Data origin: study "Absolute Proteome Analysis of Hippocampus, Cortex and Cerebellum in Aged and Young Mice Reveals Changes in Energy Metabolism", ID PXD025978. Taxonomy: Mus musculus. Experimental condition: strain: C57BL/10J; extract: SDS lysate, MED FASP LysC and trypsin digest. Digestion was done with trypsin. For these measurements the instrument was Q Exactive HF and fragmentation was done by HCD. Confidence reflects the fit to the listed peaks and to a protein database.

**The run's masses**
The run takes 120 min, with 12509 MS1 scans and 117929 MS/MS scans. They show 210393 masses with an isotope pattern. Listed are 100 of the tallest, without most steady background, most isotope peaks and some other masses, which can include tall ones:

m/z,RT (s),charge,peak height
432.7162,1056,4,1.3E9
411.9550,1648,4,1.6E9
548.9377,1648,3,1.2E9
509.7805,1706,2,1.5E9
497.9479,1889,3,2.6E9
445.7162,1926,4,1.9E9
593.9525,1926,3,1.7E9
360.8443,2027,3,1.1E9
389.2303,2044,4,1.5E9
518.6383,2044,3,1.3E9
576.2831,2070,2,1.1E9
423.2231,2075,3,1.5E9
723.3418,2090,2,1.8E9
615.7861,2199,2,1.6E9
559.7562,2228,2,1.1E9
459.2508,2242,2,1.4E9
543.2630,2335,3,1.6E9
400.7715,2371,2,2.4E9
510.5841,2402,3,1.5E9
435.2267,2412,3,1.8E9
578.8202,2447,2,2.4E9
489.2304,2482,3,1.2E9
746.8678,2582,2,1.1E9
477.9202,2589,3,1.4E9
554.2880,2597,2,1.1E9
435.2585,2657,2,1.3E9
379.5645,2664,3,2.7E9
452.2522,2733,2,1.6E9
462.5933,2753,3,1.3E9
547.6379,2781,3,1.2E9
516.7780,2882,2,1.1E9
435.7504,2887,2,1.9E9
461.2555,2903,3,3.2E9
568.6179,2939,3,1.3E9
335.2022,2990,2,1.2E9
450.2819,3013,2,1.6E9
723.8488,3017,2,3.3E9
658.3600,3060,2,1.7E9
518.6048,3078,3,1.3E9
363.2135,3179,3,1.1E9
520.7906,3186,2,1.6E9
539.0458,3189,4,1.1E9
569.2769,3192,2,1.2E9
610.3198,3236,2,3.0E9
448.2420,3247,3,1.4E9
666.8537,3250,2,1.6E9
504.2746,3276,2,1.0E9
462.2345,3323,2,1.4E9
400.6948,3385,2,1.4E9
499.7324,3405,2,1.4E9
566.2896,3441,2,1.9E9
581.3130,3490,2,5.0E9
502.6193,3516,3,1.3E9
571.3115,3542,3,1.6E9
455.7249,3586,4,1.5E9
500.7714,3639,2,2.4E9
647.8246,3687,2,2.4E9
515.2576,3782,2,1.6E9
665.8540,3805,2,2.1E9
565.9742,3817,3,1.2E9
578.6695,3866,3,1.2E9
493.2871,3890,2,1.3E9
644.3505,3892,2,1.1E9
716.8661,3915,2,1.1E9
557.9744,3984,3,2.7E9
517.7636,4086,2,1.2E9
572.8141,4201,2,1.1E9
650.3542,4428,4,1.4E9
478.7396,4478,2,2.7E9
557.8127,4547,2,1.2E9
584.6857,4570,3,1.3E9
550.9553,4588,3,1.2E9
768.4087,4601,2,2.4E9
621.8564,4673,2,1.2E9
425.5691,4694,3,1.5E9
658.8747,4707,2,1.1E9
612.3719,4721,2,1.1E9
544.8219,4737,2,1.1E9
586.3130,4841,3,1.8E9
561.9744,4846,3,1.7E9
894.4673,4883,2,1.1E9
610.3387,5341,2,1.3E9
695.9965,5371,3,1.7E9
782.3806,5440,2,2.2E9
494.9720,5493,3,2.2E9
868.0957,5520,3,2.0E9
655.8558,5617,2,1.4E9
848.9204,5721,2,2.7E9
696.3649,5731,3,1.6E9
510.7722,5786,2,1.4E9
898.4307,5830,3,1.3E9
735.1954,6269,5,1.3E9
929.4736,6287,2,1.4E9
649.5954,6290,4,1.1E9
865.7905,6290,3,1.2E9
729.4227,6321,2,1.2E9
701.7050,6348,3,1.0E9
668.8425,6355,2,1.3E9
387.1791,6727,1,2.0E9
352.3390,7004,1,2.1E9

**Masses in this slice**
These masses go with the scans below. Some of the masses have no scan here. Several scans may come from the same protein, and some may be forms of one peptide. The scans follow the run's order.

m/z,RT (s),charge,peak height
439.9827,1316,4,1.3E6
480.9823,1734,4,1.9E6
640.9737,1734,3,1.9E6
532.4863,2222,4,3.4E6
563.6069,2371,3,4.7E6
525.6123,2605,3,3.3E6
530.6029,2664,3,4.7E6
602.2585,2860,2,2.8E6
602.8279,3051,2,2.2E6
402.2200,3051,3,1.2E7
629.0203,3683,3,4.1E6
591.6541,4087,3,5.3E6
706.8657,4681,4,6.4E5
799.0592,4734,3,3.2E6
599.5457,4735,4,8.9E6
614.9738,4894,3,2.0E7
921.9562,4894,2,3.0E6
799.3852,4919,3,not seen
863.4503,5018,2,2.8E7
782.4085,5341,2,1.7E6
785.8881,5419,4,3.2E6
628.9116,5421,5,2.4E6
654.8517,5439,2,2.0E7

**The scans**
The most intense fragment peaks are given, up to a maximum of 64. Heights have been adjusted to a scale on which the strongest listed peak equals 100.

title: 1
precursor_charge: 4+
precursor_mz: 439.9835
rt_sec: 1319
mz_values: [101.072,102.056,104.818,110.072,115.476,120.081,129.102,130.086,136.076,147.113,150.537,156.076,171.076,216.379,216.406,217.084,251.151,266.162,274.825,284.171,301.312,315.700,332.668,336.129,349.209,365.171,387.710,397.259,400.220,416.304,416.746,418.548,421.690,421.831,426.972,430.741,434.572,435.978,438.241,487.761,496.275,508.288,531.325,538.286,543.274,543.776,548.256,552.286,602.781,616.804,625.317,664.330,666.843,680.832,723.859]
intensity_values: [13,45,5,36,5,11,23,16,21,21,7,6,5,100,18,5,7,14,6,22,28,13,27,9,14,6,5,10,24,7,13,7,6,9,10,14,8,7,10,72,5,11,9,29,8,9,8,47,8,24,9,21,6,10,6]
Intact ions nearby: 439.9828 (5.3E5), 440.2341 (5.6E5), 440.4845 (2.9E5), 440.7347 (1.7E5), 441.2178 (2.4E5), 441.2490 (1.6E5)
Interpretation: AERRLAYNEEQIHK, probability 0.99
From: Serine/threonine-protein kinase TBK1 (Tbk1, Q9WUN2)
Peak assignments:
| m/z | ion |
|---|---|
| 147.11 | y(1) |
| 284.17 | y(2) |
| 397.26 | y(3) |
| 349.21 | b(6) 2+ |
| 430.74 | b(7) 2+ |
| 487.76 | b(8) 2+ |
| 552.29 | b(9) 2+ |
| 616.80 | b(10) 2+ |
| 680.83 | b(11) 2+ |
| 129.10 | y(1)-H2O |
| 130.09 | y(1)-NH3 |
| 266.16 | y(2)-H2O |
| 508.29 | y(4)-NH3 |
| 543.27 | b(9)-H2O 2+ |
| 543.78 | b(9)-NH3 2+ |
| 101.07 | Imm-Q |
| 102.06 | Imm-E |
| 110.07 | Imm-H |
| 136.08 | Imm-Y |

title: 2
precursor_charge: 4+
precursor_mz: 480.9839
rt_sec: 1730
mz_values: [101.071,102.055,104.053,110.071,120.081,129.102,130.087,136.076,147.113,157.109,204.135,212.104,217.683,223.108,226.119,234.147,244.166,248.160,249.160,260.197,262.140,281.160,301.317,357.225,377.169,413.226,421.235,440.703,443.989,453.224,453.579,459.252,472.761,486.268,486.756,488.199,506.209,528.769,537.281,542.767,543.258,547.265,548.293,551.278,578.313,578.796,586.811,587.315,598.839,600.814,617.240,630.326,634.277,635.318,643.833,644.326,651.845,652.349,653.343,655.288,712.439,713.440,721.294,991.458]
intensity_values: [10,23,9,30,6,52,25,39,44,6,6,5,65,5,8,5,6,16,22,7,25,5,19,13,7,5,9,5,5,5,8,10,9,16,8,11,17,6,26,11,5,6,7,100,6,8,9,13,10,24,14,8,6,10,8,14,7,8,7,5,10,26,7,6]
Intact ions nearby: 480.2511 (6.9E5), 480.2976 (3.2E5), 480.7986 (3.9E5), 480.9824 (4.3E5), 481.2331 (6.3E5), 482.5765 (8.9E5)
Interpretation: RSLEQARMEVSQEDDK, probability 0.99
From: Citron Rho-interacting kinase (Cit, P49025)
Peak assignments:
| m/z | ion |
|---|---|
| 147.11 | y(1) |
| 262.14 | y(2) |
| 377.17 | y(3) |
| 506.21 | y(4) |
| 721.29 | y(6) |
| 357.23 | b(3) |
| 486.27 | b(4) |
| 421.24 | b(7) 2+ |
| 281.16 | b(7) 3+ |
| 486.76 | b(8) 2+ |
| 551.28 | b(9) 2+ |
| 600.81 | b(10) 2+ |
| 644.33 | b(11) 2+ |
| 129.10 | y(1)-H2O |
| 130.09 | y(1)-NH3 |
| 488.20 | y(4)-H2O |
| 617.24 | y(5)-NH3 |
| 542.77 | b(9)-NH3 2+ |
| 635.32 | b(11)-H2O 2+ |
| 101.07 | Imm-Q |
| 102.06 | Imm-E |
| 104.05 | Imm-M |

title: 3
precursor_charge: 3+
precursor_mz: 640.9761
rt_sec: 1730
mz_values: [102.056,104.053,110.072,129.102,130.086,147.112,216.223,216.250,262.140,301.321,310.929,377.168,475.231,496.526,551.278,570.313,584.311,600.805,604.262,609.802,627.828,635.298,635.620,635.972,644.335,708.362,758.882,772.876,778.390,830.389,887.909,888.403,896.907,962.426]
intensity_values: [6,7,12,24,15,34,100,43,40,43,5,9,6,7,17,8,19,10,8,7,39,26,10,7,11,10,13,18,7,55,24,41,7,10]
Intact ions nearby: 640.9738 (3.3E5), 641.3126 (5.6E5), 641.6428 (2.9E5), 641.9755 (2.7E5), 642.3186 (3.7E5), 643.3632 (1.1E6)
Same neutral mass as scan 2, in a different charge state and at about the same time. Recurring here: that scan's b(9) 2+, b(10) 2+, b(11) 2+, y(1), y(2) and y(3).
Interpretation: RSLEQARMEVSQEDDK, probability 0.90
From: Citron Rho-interacting kinase (Cit, P49025)
Peak assignments:
| m/z | ion |
|---|---|
| 147.11 | y(1) |
| 262.14 | y(2) |
| 377.17 | y(3) |
| 551.28 | b(9) 2+ |
| 600.81 | b(10) 2+ |
| 644.34 | b(11) 2+ |
| 708.36 | b(12) 2+ |
| 772.88 | b(13) 2+ |
| 830.39 | b(14) 2+ |
| 887.91 | b(15) 2+ |
| 129.10 | y(1)-H2O |
| 130.09 | y(1)-NH3 |
| 635.30 | precursor-NH3 3+ |
| 102.06 | Imm-E |
| 104.05 | Imm-M |
| 888.40 | b(15) 2+ isotope |

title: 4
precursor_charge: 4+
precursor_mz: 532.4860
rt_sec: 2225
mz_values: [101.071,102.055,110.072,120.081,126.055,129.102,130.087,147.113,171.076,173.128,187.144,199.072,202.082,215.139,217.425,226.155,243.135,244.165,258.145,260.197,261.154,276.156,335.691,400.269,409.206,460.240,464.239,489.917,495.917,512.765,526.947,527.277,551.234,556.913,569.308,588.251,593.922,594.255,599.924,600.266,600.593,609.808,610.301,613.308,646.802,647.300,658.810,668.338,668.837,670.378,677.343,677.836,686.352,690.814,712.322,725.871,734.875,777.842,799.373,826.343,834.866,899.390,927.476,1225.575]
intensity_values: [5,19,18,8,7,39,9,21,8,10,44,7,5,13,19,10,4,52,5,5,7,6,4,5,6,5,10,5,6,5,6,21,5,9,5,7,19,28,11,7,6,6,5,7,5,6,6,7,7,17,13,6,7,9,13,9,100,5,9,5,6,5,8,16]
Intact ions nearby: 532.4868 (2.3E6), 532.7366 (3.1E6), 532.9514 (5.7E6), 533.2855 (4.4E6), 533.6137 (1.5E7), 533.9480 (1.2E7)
Interpretation: ESLENMMQRHEEEAHEK, probability 0.90
From: Citron Rho-interacting kinase (Cit, P49025)
Peak assignments:
| m/z | ion |
|---|---|
| 147.11 | y(1) |
| 276.16 | y(2) |
| 646.80 | y(10) 2+ |
| 712.32 | y(11) 2+ |
| 777.84 | y(12) 2+ |
| 834.87 | y(13) 2+ |
| 556.91 | y(13) 3+ |
| 899.39 | y(14) 2+ |
| 599.92 | y(14) 3+ |
| 129.10 | y(1)-H2O |
| 130.09 | y(1)-NH3 |
| 258.15 | y(2)-H2O |
| 199.07 | b(2)-H2O |
| 102.06 | a(1) |
| 101.07 | Imm-Q |
| 110.07 | Imm-H |
| 647.30 | y(10) 2+ isotope |

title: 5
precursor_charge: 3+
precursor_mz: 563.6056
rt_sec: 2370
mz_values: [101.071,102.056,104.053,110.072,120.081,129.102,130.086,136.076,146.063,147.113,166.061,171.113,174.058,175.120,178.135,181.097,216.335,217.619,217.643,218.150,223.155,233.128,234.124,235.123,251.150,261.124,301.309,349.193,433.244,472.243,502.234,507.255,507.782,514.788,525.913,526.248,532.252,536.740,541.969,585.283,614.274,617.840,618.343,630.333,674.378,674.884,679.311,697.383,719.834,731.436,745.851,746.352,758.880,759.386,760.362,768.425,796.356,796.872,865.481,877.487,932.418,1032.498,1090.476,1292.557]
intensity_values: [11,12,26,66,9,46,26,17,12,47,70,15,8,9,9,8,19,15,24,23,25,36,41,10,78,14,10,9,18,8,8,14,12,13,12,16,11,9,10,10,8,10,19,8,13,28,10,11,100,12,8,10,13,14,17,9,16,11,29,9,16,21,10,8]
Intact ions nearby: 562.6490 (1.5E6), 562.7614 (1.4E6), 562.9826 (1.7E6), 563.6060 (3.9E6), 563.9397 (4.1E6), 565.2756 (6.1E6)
Interpretation: IHPRYDLDGDASMAK, probability 0.90
From: Serine/threonine-protein kinase TBK1 (Tbk1, Q9WUN2)
Peak assignments:
| m/z | ion |
|---|---|
| 147.11 | y(1) |
| 218.15 | y(2) |
| 349.19 | y(3) |
| 507.26 | y(5) |
| 679.31 | y(7) |
| 719.83 | y(13) 2+ |
| 525.91 | y(14) 3+ |
| 251.15 | b(2) |
| 129.10 | y(1)-H2O |
| 130.09 | y(1)-NH3 |
| 223.16 | a(2) |
| 532.25 | internal PRYD |
| 760.36 | internal PRYDLD |
| 104.05 | Imm-M |
| 110.07 | Imm-H |
| 136.08 | Imm-Y |
| 526.25 | y(14) 3+ isotope |

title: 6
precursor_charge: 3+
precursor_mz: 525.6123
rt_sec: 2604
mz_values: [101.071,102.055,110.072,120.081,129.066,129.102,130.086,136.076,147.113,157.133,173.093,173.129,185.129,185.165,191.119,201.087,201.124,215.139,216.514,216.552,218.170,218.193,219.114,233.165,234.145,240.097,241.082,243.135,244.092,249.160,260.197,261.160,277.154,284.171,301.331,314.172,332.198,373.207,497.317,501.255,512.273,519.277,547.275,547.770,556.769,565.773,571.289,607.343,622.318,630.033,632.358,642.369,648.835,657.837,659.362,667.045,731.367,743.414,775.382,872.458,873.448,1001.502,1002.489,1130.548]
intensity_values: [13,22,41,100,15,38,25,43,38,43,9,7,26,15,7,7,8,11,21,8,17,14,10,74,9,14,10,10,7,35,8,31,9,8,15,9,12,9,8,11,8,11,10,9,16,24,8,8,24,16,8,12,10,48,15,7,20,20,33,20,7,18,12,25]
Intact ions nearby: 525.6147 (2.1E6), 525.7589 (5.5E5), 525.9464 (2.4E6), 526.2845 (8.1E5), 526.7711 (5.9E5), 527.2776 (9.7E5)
Interpretation: LFAIEEETTTRHK, probability 0.99
From: Serine/threonine-protein kinase TBK1 (Tbk1, Q9WUN2)
Peak assignments:
| m/z | ion |
|---|---|
| 147.11 | y(1) |
| 284.17 | y(2) |
| 642.37 | y(5) |
| 743.41 | y(6) |
| 872.46 | y(7) |
| 1001.50 | y(8) |
| 501.26 | y(8) 2+ |
| 1130.55 | y(9) |
| 565.77 | y(9) 2+ |
| 622.32 | y(10) 2+ |
| 657.84 | y(11) 2+ |
| 731.37 | y(12) 2+ |
| 261.16 | b(2) |
| 332.20 | b(3) |
| 129.10 | y(1)-H2O |
| 130.09 | y(1)-NH3 |
| 556.77 | y(9)-H2O 2+ |
| 648.84 | y(11)-H2O 2+ |
| 233.17 | a(2) |
| 157.13 | internal AI-CO |
| 185.13 | internal AI |
| 191.12 | internal FA-CO |
| 215.14 | internal IE-CO |
| 219.11 | internal FA |
| 243.14 | internal IE |
| 314.17 | internal AIE |
| 102.06 | Imm-E |
| 110.07 | Imm-H |
| 120.08 | Imm-F |

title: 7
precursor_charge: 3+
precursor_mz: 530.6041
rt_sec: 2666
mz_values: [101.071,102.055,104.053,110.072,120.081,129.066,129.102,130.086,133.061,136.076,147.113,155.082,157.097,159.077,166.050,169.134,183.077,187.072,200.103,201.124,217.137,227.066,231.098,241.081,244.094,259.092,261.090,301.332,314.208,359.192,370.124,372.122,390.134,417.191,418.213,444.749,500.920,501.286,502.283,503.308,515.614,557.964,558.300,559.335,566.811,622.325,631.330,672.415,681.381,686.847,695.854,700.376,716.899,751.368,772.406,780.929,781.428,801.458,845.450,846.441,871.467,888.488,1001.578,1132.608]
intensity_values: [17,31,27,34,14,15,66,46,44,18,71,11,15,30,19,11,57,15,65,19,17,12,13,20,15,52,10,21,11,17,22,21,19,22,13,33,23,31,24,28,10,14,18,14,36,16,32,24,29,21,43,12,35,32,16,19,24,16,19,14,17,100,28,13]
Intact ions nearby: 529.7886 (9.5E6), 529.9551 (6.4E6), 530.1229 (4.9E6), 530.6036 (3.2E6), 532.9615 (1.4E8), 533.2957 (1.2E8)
Interpretation: AQEEMISELRQQK, probability 0.99
From: Citron Rho-interacting kinase (Cit, P49025)
Peak assignments:
| m/z | ion |
|---|---|
| 147.11 | y(1) |
| 559.34 | y(4) |
| 672.42 | y(5) |
| 801.46 | y(6) |
| 888.49 | y(7) |
| 444.75 | y(7) 2+ |
| 1001.58 | y(8) |
| 501.29 | y(8) 2+ |
| 1132.61 | y(9) |
| 566.81 | y(9) 2+ |
| 631.33 | y(10) 2+ |
| 695.85 | y(11) 2+ |
| 200.10 | b(2) |
| 129.10 | y(1)-H2O |
| 130.09 | y(1)-NH3 |
| 871.47 | y(7)-NH3 |
| 558.30 | y(9)-NH3 2+ |
| 622.33 | y(10)-H2O 2+ |
| 686.85 | y(11)-H2O 2+ |
| 751.37 | y(12)-NH3 2+ |
| 183.08 | b(2)-NH3 |
| 201.12 | internal IS |
| 231.10 | internal EE-CO |
| 241.08 | internal EE-H2O |
| 259.09 | internal EE |
| 261.09 | internal EM |
| 372.12 | internal EEM-H2O |
| 390.13 | internal EEM |
| 101.07 | Imm-Q |
| 102.06 | Imm-E |
| 104.05 | Imm-M |

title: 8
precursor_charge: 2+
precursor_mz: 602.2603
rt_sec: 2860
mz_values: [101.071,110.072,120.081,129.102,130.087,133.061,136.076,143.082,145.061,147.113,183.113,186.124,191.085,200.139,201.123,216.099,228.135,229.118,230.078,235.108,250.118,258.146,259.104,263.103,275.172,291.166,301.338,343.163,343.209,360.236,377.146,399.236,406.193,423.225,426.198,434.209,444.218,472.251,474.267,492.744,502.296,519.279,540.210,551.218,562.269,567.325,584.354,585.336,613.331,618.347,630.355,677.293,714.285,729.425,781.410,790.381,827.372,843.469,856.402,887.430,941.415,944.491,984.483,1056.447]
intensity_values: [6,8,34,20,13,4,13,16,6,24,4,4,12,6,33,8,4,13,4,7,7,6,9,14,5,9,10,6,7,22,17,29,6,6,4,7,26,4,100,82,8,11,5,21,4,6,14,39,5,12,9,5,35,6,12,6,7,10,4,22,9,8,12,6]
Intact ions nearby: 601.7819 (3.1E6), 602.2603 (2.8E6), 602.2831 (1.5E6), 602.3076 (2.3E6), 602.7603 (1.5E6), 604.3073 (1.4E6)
Interpretation: FDNLYGCRES, probability 0.99
From: Adenosylhomocysteinase (Ahcy, P50247)
Peak assignments:
| m/z | ion |
|---|---|
| 551.22 | y(5) |
| 714.29 | y(6) |
| 827.37 | y(7) |
| 941.42 | y(8) |
| 1056.45 | y(9) |
| 263.10 | b(2) |
| 377.15 | b(3) |
| 235.11 | a(2) |
| 120.08 | Imm-F |
| 136.08 | Imm-Y |

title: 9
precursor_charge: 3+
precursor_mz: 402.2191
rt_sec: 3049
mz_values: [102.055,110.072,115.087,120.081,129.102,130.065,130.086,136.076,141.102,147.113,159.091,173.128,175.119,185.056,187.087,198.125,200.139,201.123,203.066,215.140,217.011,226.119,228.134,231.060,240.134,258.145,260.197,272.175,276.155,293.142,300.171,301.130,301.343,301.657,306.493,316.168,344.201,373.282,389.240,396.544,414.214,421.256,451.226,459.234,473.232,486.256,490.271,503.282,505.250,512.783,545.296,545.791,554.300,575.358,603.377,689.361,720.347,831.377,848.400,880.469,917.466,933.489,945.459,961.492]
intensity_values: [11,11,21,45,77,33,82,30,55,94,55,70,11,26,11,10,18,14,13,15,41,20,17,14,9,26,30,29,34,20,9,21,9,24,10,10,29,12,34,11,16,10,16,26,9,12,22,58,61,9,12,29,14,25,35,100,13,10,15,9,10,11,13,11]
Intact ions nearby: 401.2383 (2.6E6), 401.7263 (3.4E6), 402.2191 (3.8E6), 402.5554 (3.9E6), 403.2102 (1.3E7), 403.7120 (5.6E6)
Interpretation: PQVDRYWLK, probability 0.99
From: Adenosylhomocysteinase (Ahcy, P50247)
Peak assignments:
| m/z | ion |
|---|---|
| 147.11 | y(1) |
| 260.20 | y(2) |
| 880.47 | y(6) |
| 490.27 | y(7) 2+ |
| 554.30 | y(8) 2+ |
| 226.12 | b(2) |
| 945.46 | b(7) |
| 473.23 | b(7) 2+ |
| 129.10 | y(1)-H2O |
| 130.09 | y(1)-NH3 |
| 545.30 | y(8)-H2O 2+ |
| 545.79 | y(8)-NH3 2+ |
| 198.13 | a(2) |
| 917.47 | a(7) |
| 396.54 | precursor-NH3 3+ |
| 136.08 | Imm-Y |
| 159.09 | Imm-W |

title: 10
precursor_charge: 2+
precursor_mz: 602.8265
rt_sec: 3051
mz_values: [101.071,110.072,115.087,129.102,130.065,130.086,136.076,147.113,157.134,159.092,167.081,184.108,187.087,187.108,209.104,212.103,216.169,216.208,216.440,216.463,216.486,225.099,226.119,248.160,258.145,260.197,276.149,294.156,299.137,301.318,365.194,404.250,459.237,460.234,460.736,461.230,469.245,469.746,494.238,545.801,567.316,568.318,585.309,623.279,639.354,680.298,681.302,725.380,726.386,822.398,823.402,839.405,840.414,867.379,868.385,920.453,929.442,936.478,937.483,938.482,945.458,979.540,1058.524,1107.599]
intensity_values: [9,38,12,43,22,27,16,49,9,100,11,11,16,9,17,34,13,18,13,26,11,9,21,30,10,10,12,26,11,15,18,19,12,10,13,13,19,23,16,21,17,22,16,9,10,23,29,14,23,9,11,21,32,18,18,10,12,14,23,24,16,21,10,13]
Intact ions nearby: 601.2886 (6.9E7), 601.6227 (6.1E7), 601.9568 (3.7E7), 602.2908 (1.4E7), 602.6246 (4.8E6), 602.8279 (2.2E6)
Same neutral mass as scan 9, at another charge and at about the same time. Recurring here: scan 9's b(2), b(7), y(1) and y(2).
Interpretation: PQVDRYWLK, probability 0.95
From: Adenosylhomocysteinase (Ahcy, P50247)
Peak assignments:
| m/z | ion |
|---|---|
| 147.11 | y(1) |
| 260.20 | y(2) |
| 979.54 | y(7) |
| 1107.60 | y(8) |
| 226.12 | b(2) |
| 945.46 | b(7) |
| 129.10 | y(1)-H2O |
| 130.09 | y(1)-NH3 |
| 101.07 | Imm-Q |
| 136.08 | Imm-Y |
| 159.09 | Imm-W |

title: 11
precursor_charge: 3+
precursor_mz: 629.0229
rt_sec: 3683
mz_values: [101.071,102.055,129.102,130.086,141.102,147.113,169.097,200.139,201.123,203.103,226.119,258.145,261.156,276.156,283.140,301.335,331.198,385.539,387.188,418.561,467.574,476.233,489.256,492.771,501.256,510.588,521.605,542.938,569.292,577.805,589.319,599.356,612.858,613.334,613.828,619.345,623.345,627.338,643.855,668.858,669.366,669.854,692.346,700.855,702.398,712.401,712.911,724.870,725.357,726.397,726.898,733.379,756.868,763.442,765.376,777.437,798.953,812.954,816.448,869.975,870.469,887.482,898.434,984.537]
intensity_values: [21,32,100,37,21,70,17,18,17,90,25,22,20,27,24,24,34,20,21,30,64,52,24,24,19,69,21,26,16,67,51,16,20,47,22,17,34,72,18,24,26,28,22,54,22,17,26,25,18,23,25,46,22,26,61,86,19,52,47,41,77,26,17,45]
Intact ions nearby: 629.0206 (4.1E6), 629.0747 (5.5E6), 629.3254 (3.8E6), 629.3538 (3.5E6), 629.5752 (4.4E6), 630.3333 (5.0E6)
Interpretation: IRSLEQRIVELSEANK, probability 0.90
From: Citron Rho-interacting kinase (Cit, P49025)
Peak assignments:
| m/z | ion |
|---|---|
| 147.11 | y(1) |
| 261.16 | y(2) |
| 643.86 | y(11) 2+ |
| 599.36 | b(5) |
| 612.86 | b(10) 2+ |
| 712.91 | b(12) 2+ |
| 777.44 | b(13) 2+ |
| 812.95 | b(14) 2+ |
| 869.98 | b(15) 2+ |
| 129.10 | y(1)-H2O |
| 130.09 | y(1)-NH3 |
| 387.19 | y(7)-NH3 2+ |
| 984.54 | y(9)-H2O |
| 492.77 | y(9)-H2O 2+ |
| 623.35 | precursor-NH3 3+ |
| 101.07 | Imm-Q |
| 102.06 | Imm-E |
| 870.47 | b(15) 2+ isotope |

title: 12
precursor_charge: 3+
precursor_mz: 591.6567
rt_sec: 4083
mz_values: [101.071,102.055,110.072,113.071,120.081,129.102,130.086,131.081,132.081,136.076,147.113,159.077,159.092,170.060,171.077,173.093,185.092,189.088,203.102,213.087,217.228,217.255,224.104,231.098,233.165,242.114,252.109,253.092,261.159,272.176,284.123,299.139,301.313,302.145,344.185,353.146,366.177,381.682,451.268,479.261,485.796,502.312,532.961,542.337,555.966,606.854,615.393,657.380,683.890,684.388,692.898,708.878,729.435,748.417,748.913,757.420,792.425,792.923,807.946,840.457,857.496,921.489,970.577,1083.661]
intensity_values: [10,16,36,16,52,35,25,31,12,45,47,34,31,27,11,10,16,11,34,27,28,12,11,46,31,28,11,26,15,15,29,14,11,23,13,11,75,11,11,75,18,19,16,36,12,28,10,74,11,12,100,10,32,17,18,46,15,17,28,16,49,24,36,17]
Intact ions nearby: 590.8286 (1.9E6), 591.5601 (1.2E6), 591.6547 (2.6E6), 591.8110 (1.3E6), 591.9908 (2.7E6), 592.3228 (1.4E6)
Interpretation: ASTEATELLQNIRQAK, probability 0.99
From: Citron Rho-interacting kinase (Cit, P49025)
Peak assignments:
| m/z | ion |
|---|---|
| 147.11 | y(1) |
| 502.31 | y(4) |
| 615.39 | y(5) |
| 729.44 | y(6) |
| 857.50 | y(7) |
| 970.58 | y(8) |
| 485.80 | y(8) 2+ |
| 1083.66 | y(9) |
| 542.34 | y(9) 2+ |
| 606.85 | y(10) 2+ |
| 657.38 | y(11) 2+ |
| 692.90 | y(12) 2+ |
| 757.42 | y(13) 2+ |
| 807.95 | y(14) 2+ |
| 159.08 | b(2) |
| 129.10 | y(1)-H2O |
| 130.09 | y(1)-NH3 |
| 683.89 | y(12)-H2O 2+ |
| 684.39 | y(12)-NH3 2+ |
| 748.42 | y(13)-H2O 2+ |
| 748.91 | y(13)-NH3 2+ |
| 242.11 | b(3)-H2O |
| 131.08 | a(2) |
| 171.08 | internal ST-H2O |
| 173.09 | internal AT |
| 189.09 | internal ST |
| 203.10 | internal TE-CO |
| 213.09 | internal TE-H2O |
| 231.10 | internal TE |
| 101.07 | Imm-Q |
| 102.06 | Imm-E |

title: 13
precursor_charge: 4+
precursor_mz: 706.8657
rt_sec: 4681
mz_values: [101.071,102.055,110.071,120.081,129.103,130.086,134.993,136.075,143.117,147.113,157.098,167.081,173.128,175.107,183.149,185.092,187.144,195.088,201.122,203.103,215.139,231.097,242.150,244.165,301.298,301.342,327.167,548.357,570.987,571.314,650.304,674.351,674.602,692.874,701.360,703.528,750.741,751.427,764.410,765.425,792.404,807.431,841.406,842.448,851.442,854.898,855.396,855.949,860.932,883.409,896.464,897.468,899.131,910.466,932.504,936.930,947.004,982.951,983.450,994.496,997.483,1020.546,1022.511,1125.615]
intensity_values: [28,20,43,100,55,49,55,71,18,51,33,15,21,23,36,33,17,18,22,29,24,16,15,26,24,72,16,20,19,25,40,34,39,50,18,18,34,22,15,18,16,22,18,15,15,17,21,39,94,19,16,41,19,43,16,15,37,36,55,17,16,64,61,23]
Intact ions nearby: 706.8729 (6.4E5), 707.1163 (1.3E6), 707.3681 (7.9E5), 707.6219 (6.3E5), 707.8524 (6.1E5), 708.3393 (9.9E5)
Interpretation: TTEENPIFVTSREQLNTVGLRYEK, probability 0.90
From: Serine/threonine-protein kinase TBK1 (Tbk1, Q9WUN2)
Peak assignments:
| m/z | ion |
|---|---|
| 147.11 | y(1) |
| 765.43 | y(6) |
| 947.00 | y(16) 2+ |
| 1020.55 | y(17) 2+ |
| 1125.62 | y(19) 2+ |
| 750.74 | y(19) 3+ |
| 203.10 | b(2) |
| 129.10 | y(1)-H2O |
| 130.09 | y(1)-NH3 |
| 185.09 | b(2)-H2O |
| 175.11 | a(2) |
| 101.07 | Imm-Q |
| 102.06 | Imm-E |
| 120.08 | Imm-F |
| 136.08 | Imm-Y |

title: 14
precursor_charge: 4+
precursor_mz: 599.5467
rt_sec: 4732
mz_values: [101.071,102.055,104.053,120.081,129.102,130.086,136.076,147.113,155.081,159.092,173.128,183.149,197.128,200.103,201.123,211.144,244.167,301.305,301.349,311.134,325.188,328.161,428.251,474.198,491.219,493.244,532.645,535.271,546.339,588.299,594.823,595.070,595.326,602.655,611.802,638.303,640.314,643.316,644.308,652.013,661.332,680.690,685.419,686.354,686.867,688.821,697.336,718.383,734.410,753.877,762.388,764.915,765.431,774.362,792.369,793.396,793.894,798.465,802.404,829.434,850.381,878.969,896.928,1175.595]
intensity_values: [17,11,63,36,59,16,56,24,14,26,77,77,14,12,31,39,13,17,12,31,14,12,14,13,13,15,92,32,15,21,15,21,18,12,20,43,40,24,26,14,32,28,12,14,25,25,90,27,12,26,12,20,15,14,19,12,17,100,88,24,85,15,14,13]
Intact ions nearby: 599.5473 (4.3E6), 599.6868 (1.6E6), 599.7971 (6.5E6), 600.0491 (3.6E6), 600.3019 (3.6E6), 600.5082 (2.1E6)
Interpretation: QAQYLGMPINGPFKPDHYRY, probability 0.99
From: Adenosylhomocysteinase (Ahcy, P50247)
Peak assignments:
| m/z | ion |
|---|---|
| 638.30 | y(4) |
| 850.38 | y(6) |
| 611.80 | y(9) 2+ |
| 640.31 | y(10) 2+ |
| 697.34 | y(11) 2+ |
| 753.88 | y(12) 2+ |
| 802.40 | y(13) 2+ |
| 535.27 | y(13) 3+ |
| 200.10 | b(2) |
| 328.16 | b(3) |
| 491.22 | b(4) |
| 661.33 | b(6) |
| 792.37 | b(7) |
| 688.82 | y(11)-NH3 2+ |
| 793.40 | y(13)-H2O 2+ |
| 793.89 | y(13)-NH3 2+ |
| 311.13 | b(3)-NH3 |
| 474.20 | b(4)-NH3 |
| 643.32 | b(6)-H2O |
| 644.31 | b(6)-NH3 |
| 774.36 | b(7)-H2O |
| 101.07 | a(1) |
| 155.08 | internal GP |
| 183.15 | internal PI-CO |
| 211.14 | internal PI |
| 325.19 | internal PIN |
| 104.05 | Imm-M |
| 120.08 | Imm-F |
| 136.08 | Imm-Y |

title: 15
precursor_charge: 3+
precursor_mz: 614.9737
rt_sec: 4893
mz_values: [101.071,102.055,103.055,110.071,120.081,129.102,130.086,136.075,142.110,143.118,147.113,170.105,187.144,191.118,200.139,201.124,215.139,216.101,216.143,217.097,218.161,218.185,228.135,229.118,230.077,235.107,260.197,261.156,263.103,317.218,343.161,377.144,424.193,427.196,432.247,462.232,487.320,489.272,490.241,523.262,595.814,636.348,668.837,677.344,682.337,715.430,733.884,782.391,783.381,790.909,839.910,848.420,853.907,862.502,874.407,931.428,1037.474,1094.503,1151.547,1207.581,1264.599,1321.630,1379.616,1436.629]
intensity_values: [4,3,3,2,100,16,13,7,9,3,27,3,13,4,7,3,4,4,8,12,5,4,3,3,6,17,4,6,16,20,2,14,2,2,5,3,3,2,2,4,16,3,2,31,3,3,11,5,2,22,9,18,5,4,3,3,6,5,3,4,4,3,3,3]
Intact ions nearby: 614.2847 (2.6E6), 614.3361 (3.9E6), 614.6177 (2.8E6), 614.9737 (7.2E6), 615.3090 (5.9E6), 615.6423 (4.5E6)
Interpretation: FDNLYGCRESLIDGIK, probability 0.99
From: Adenosylhomocysteinase (Ahcy, P50247)
Peak assignments:
| m/z | ion |
|---|---|
| 147.11 | y(1) |
| 260.20 | y(2) |
| 317.22 | y(3) |
| 432.25 | y(4) |
| 595.81 | y(11) 2+ |
| 677.34 | y(12) 2+ |
| 733.88 | y(13) 2+ |
| 790.91 | y(14) 2+ |
| 848.42 | y(15) 2+ |
| 263.10 | b(2) |
| 377.14 | b(3) |
| 129.10 | y(1)-H2O |
| 130.09 | y(1)-NH3 |
| 668.84 | y(12)-NH3 2+ |
| 782.39 | y(14)-NH3 2+ |
| 235.11 | a(2) |
| 200.14 | internal NL-CO |
| 201.12 | internal SL |
| 228.14 | internal NL |
| 229.12 | internal ID |
| 230.08 | internal DN |
| 343.16 | internal DNL |
| 102.06 | Imm-E |
| 120.08 | Imm-F |
| 136.08 | Imm-Y |

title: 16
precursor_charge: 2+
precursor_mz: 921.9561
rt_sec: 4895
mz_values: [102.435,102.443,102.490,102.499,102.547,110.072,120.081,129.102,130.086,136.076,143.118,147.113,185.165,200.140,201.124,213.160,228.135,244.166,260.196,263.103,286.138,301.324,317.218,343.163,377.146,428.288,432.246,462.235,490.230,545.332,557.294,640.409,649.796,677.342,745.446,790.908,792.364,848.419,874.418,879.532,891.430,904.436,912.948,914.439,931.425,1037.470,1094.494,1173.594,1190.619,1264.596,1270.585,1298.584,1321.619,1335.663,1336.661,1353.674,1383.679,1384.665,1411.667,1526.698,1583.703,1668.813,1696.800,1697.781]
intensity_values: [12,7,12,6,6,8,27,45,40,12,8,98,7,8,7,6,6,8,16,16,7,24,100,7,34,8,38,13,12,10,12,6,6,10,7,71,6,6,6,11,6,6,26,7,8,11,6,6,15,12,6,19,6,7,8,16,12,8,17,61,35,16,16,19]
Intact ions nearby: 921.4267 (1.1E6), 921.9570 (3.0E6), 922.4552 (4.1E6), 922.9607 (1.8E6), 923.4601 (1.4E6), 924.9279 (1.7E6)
Same neutral mass as scan 15, in a different charge state and at about the same time. Recurring here: scan 15's b(3), y(1), y(2), y(3), y(4), y(12) 2+, y(14) 2+ and y(15) 2+.
Interpretation: FDNLYGCRESLIDGIK, probability 0.99
From: Adenosylhomocysteinase (Ahcy, P50247)
Peak assignments:
| m/z | ion |
|---|---|
| 147.11 | y(1) |
| 260.20 | y(2) |
| 317.22 | y(3) |
| 432.25 | y(4) |
| 545.33 | y(5) |
| 745.45 | y(7) |
| 1190.62 | y(11) |
| 1353.67 | y(12) |
| 677.34 | y(12) 2+ |
| 790.91 | y(14) 2+ |
| 848.42 | y(15) 2+ |
| 263.10 | b(2) |
| 377.15 | b(3) |
| 490.23 | b(4) |
| 1298.58 | b(11) |
| 649.80 | b(11) 2+ |
| 1411.67 | b(12) |
| 1526.70 | b(13) |
| 1583.70 | b(14) |
| 792.36 | b(14) 2+ |
| 1696.80 | b(15) |
| 129.10 | y(1)-H2O |
| 130.09 | y(1)-NH3 |
| 640.41 | y(6)-H2O |
| 1173.59 | y(11)-NH3 |
| 1335.66 | y(12)-H2O |
| 1336.66 | y(12)-NH3 |
| 462.24 | a(4) |
| 1270.59 | a(11) |
| 1383.68 | a(12) |
| 1668.81 | a(15) |
| 912.95 | precursor-H2O 2+ |
| 200.14 | internal NL-CO |
| 201.12 | internal SL |
| 228.14 | internal NL |
| 286.14 | internal IDG |
| 343.16 | internal DNL |
| 120.08 | Imm-F |
| 136.08 | Imm-Y |

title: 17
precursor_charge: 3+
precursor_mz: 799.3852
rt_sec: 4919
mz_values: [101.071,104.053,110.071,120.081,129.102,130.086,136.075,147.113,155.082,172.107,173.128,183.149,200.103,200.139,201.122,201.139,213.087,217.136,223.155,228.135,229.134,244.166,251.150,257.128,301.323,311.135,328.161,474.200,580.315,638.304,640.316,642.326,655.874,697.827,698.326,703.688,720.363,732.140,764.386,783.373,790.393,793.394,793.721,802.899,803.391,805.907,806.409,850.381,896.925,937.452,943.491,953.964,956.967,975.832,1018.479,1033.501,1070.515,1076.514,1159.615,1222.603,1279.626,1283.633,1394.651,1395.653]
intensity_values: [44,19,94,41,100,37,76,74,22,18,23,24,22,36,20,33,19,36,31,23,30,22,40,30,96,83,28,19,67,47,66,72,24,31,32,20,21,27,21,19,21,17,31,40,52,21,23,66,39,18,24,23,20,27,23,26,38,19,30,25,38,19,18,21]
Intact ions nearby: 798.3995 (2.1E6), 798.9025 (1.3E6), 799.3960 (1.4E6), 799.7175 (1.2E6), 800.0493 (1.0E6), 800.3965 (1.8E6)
Relative to scan 14, this peptide measures about 0.98 Da heavier. Recurring here: that scan's b(2), b(3), y(4), y(6) and y(10) 2+. Moved by the same mass, divided by the ion's charge: scan 14's y(11) 2+ to 697.83, y(13) 2+ to 802.90.
Interpretation: QAQYLGMPIN(+0.98)GPFKPDHYRY, probability 0.90
From: Adenosylhomocysteinase (Ahcy, P50247)
Peak assignments:
| m/z | ion |
|---|---|
| 638.30 | y(4) |
| 850.38 | y(6) |
| 1222.60 | y(9) |
| 1279.63 | y(10) |
| 640.32 | y(10) 2+ |
| 1394.65 | y(11) |
| 697.83 | y(11) 2+ |
| 802.90 | y(13) 2+ |
| 896.93 | y(15) 2+ |
| 200.10 | b(2) |
| 328.16 | b(3) |
| 311.14 | b(3)-NH3 |
| 474.20 | b(4)-NH3 |
| 101.07 | a(1) |
| 172.11 | a(2) |
| 793.39 | precursor-H2O 3+ |
| 793.72 | precursor-NH3 3+ |
| 104.05 | Imm-M |
| 110.07 | Imm-H |
| 120.08 | Imm-F |
| 136.08 | Imm-Y |
| 698.33 | y(11) 2+ isotope |
| 1395.65 | y(11) isotope |

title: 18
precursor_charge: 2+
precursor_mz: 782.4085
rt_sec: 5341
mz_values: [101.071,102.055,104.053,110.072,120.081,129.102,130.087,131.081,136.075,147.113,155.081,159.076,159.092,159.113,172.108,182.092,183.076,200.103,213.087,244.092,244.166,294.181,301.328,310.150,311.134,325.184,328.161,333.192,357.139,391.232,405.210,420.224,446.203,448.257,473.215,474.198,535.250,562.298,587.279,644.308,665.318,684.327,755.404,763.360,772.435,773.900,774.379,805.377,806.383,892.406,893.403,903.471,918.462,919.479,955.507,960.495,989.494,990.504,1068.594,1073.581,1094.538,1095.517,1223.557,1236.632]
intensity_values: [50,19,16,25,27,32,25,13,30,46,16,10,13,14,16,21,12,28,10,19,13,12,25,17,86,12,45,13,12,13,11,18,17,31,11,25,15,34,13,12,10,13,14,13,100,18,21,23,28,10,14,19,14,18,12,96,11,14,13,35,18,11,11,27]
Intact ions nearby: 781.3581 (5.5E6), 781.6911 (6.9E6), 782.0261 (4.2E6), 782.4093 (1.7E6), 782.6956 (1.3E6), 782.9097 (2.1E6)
Interpretation: QAQYLGMPINGPFK, probability 0.90
From: Adenosylhomocysteinase (Ahcy, P50247)
Peak assignments:
| m/z | ion |
|---|---|
| 147.11 | y(1) |
| 294.18 | y(2) |
| 391.23 | y(3) |
| 448.26 | y(4) |
| 562.30 | y(5) |
| 772.44 | y(7) |
| 903.47 | y(8) |
| 960.50 | y(9) |
| 1073.58 | y(10) |
| 200.10 | b(2) |
| 328.16 | b(3) |
| 129.10 | y(1)-H2O |
| 130.09 | y(1)-NH3 |
| 755.40 | y(7)-NH3 |
| 182.09 | b(2)-H2O |
| 183.08 | b(2)-NH3 |
| 310.15 | b(3)-H2O |
| 311.13 | b(3)-NH3 |
| 473.22 | b(4)-H2O |
| 474.20 | b(4)-NH3 |
| 587.28 | b(5)-NH3 |
| 644.31 | b(6)-NH3 |
| 101.07 | a(1) |
| 172.11 | a(2) |
| 155.08 | internal GP |
| 325.18 | internal PIN |
| 405.21 | internal QYL |
| 104.05 | Imm-M |
| 120.08 | Imm-F |
| 136.08 | Imm-Y |

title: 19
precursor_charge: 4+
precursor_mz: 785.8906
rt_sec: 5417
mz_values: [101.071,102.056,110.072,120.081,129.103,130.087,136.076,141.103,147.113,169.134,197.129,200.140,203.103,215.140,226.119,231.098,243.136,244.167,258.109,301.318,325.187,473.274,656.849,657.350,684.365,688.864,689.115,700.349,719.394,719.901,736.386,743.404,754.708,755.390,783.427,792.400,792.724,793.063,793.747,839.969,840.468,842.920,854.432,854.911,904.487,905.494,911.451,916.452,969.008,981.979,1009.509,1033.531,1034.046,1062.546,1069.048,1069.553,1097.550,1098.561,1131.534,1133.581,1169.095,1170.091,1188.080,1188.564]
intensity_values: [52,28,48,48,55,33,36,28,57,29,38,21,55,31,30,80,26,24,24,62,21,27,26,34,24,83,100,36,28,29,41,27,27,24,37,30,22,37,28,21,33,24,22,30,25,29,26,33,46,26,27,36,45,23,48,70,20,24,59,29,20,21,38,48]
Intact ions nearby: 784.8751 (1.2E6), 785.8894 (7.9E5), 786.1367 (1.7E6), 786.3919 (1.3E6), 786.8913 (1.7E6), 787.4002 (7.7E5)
Interpretation: TELEETTAEAEEEIQALTAHRDEIQRK, probability 0.90
From: Citron Rho-interacting kinase (Cit, P49025)
Peak assignments:
| m/z | ion |
|---|---|
| 147.11 | y(1) |
| 719.39 | y(12) 2+ |
| 783.43 | y(13) 2+ |
| 839.97 | y(14) 2+ |
| 904.49 | y(15) 2+ |
| 969.01 | y(16) 2+ |
| 1033.53 | y(17) 2+ |
| 1069.05 | y(18) 2+ |
| 1133.58 | y(19) 2+ |
| 1169.10 | y(20) 2+ |
| 231.10 | b(2) |
| 129.10 | y(1)-H2O |
| 130.09 | y(1)-NH3 |
| 203.10 | a(2) |
| 101.07 | Imm-Q |
| 102.06 | Imm-E |
| 110.07 | Imm-H |
| 719.90 | y(12) 2+ isotope |
| 840.47 | y(14) 2+ isotope |
| 1069.55 | y(18) 2+ isotope |

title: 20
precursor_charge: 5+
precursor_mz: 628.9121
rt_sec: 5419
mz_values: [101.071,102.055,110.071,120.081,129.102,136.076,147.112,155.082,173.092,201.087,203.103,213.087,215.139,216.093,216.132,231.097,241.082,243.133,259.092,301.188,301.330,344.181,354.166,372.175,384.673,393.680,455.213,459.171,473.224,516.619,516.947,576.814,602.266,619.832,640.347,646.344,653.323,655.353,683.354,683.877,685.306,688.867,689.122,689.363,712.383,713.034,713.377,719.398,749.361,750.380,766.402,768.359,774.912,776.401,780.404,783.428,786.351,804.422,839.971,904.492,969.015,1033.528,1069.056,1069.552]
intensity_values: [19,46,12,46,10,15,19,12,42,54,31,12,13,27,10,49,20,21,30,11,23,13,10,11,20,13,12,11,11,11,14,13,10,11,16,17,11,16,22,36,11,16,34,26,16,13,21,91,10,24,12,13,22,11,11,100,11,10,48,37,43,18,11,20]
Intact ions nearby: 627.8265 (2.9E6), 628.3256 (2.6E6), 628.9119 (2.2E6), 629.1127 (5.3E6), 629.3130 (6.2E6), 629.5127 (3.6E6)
The same neutral mass as scan 19, in a different charge state and at about the same time. Recurring here: scan 19's y(1), y(12) 2+, y(13) 2+, y(14) 2+, y(15) 2+, y(16) 2+, y(17) 2+ and y(18) 2+.
Interpretation: TELEETTAEAEEEIQALTAHRDEIQRK, probability 0.99
From: Citron Rho-interacting kinase (Cit, P49025)
Peak assignments:
| m/z | ion |
|---|---|
| 147.11 | y(1) |
| 576.81 | y(9) 2+ |
| 683.88 | y(11) 2+ |
| 719.40 | y(12) 2+ |
| 783.43 | y(13) 2+ |
| 839.97 | y(14) 2+ |
| 904.49 | y(15) 2+ |
| 969.02 | y(16) 2+ |
| 646.34 | y(16) 3+ |
| 1033.53 | y(17) 2+ |
| 689.36 | y(17) 3+ |
| 1069.06 | y(18) 2+ |
| 713.03 | y(18) 3+ |
| 231.10 | b(2) |
| 344.18 | b(3) |
| 473.22 | b(4) |
| 602.27 | b(5) |
| 129.10 | y(1)-H2O |
| 774.91 | y(13)-NH3 2+ |
| 213.09 | b(2)-H2O |
| 455.21 | b(4)-H2O |
| 685.31 | b(6)-H2O |
| 786.35 | b(7)-H2O |
| 203.10 | a(2) |
| 155.08 | internal TA-H2O |
| 173.09 | internal TA |
| 201.09 | internal AE |
| 215.14 | internal LT |
| 241.08 | internal EE-H2O |
| 243.13 | internal EL |
| 259.09 | internal EE |
| 354.17 | internal ELE-H2O |
| 372.18 | internal ELE |
| 459.17 | internal EAEE |
| 101.07 | Imm-Q |
| 102.06 | Imm-E |
| 110.07 | Imm-H |
| 1069.55 | y(18) 2+ isotope |

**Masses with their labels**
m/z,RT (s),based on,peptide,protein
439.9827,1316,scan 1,AERRLAYNEEQIHK,Tbk1
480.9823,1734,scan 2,RSLEQARMEVSQEDDK,Cit
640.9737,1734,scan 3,RSLEQARMEVSQEDDK,Cit
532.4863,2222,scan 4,ESLENMMQRHEEEAHEK,Cit
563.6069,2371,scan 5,IHPRYDLDGDASMAK,Tbk1
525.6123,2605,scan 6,LFAIEEETTTRHK,Tbk1
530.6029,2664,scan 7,AQEEMISELRQQK,Cit
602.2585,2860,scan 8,FDNLYGCRES,Ahcy
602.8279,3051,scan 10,PQVDRYWLK,Ahcy
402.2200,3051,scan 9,PQVDRYWLK,Ahcy
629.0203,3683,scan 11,IRSLEQRIVELSEANK,Cit
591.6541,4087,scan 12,ASTEATELLQNIRQAK,Cit
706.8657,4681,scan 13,TTEENPIFVTSREQLNTVGLRYEK,Tbk1
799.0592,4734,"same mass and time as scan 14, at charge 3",QAQYLGMPINGPFKPDHYRY,Ahcy
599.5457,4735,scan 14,QAQYLGMPINGPFKPDHYRY,Ahcy
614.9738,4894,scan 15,FDNLYGCRESLIDGIK,Ahcy
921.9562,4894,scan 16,FDNLYGCRESLIDGIK,Ahcy
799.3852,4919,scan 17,QAQYLGMPIN(+0.98)GPFKPDHYRY,Ahcy
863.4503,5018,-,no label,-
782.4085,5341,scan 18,QAQYLGMPINGPFK,Ahcy
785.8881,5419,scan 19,TELEETTAEAEEEIQALTAHRDEIQRK,Cit
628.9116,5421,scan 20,TELEETTAEAEEEIQALTAHRDEIQRK,Cit
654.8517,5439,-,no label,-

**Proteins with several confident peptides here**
- Scans 1, 5, 6 and 13: 4 peptides of Serine/threonine-protein kinase TBK1 (Tbk1, Q9WUN2). These scans cover residues 70-82, 373-396, 402-416 and 571-584 of its 729 residues.
- Scans 2, 3, 4, 7, 11, 12, 19 and 20: 6 peptides of Citron Rho-interacting kinase (Cit, P49025). These scans cover residues 518-533, 650-665, 781-797, 815-830, 845-857 and 950-976 of its 2055 residues.
- Scans 8, 9, 10, 14, 15, 16, 17 and 18: 5 peptides of Adenosylhomocysteinase (Ahcy, P50247). These scans cover residues 189-204, 323-331 and 413-432 of its 432 residues.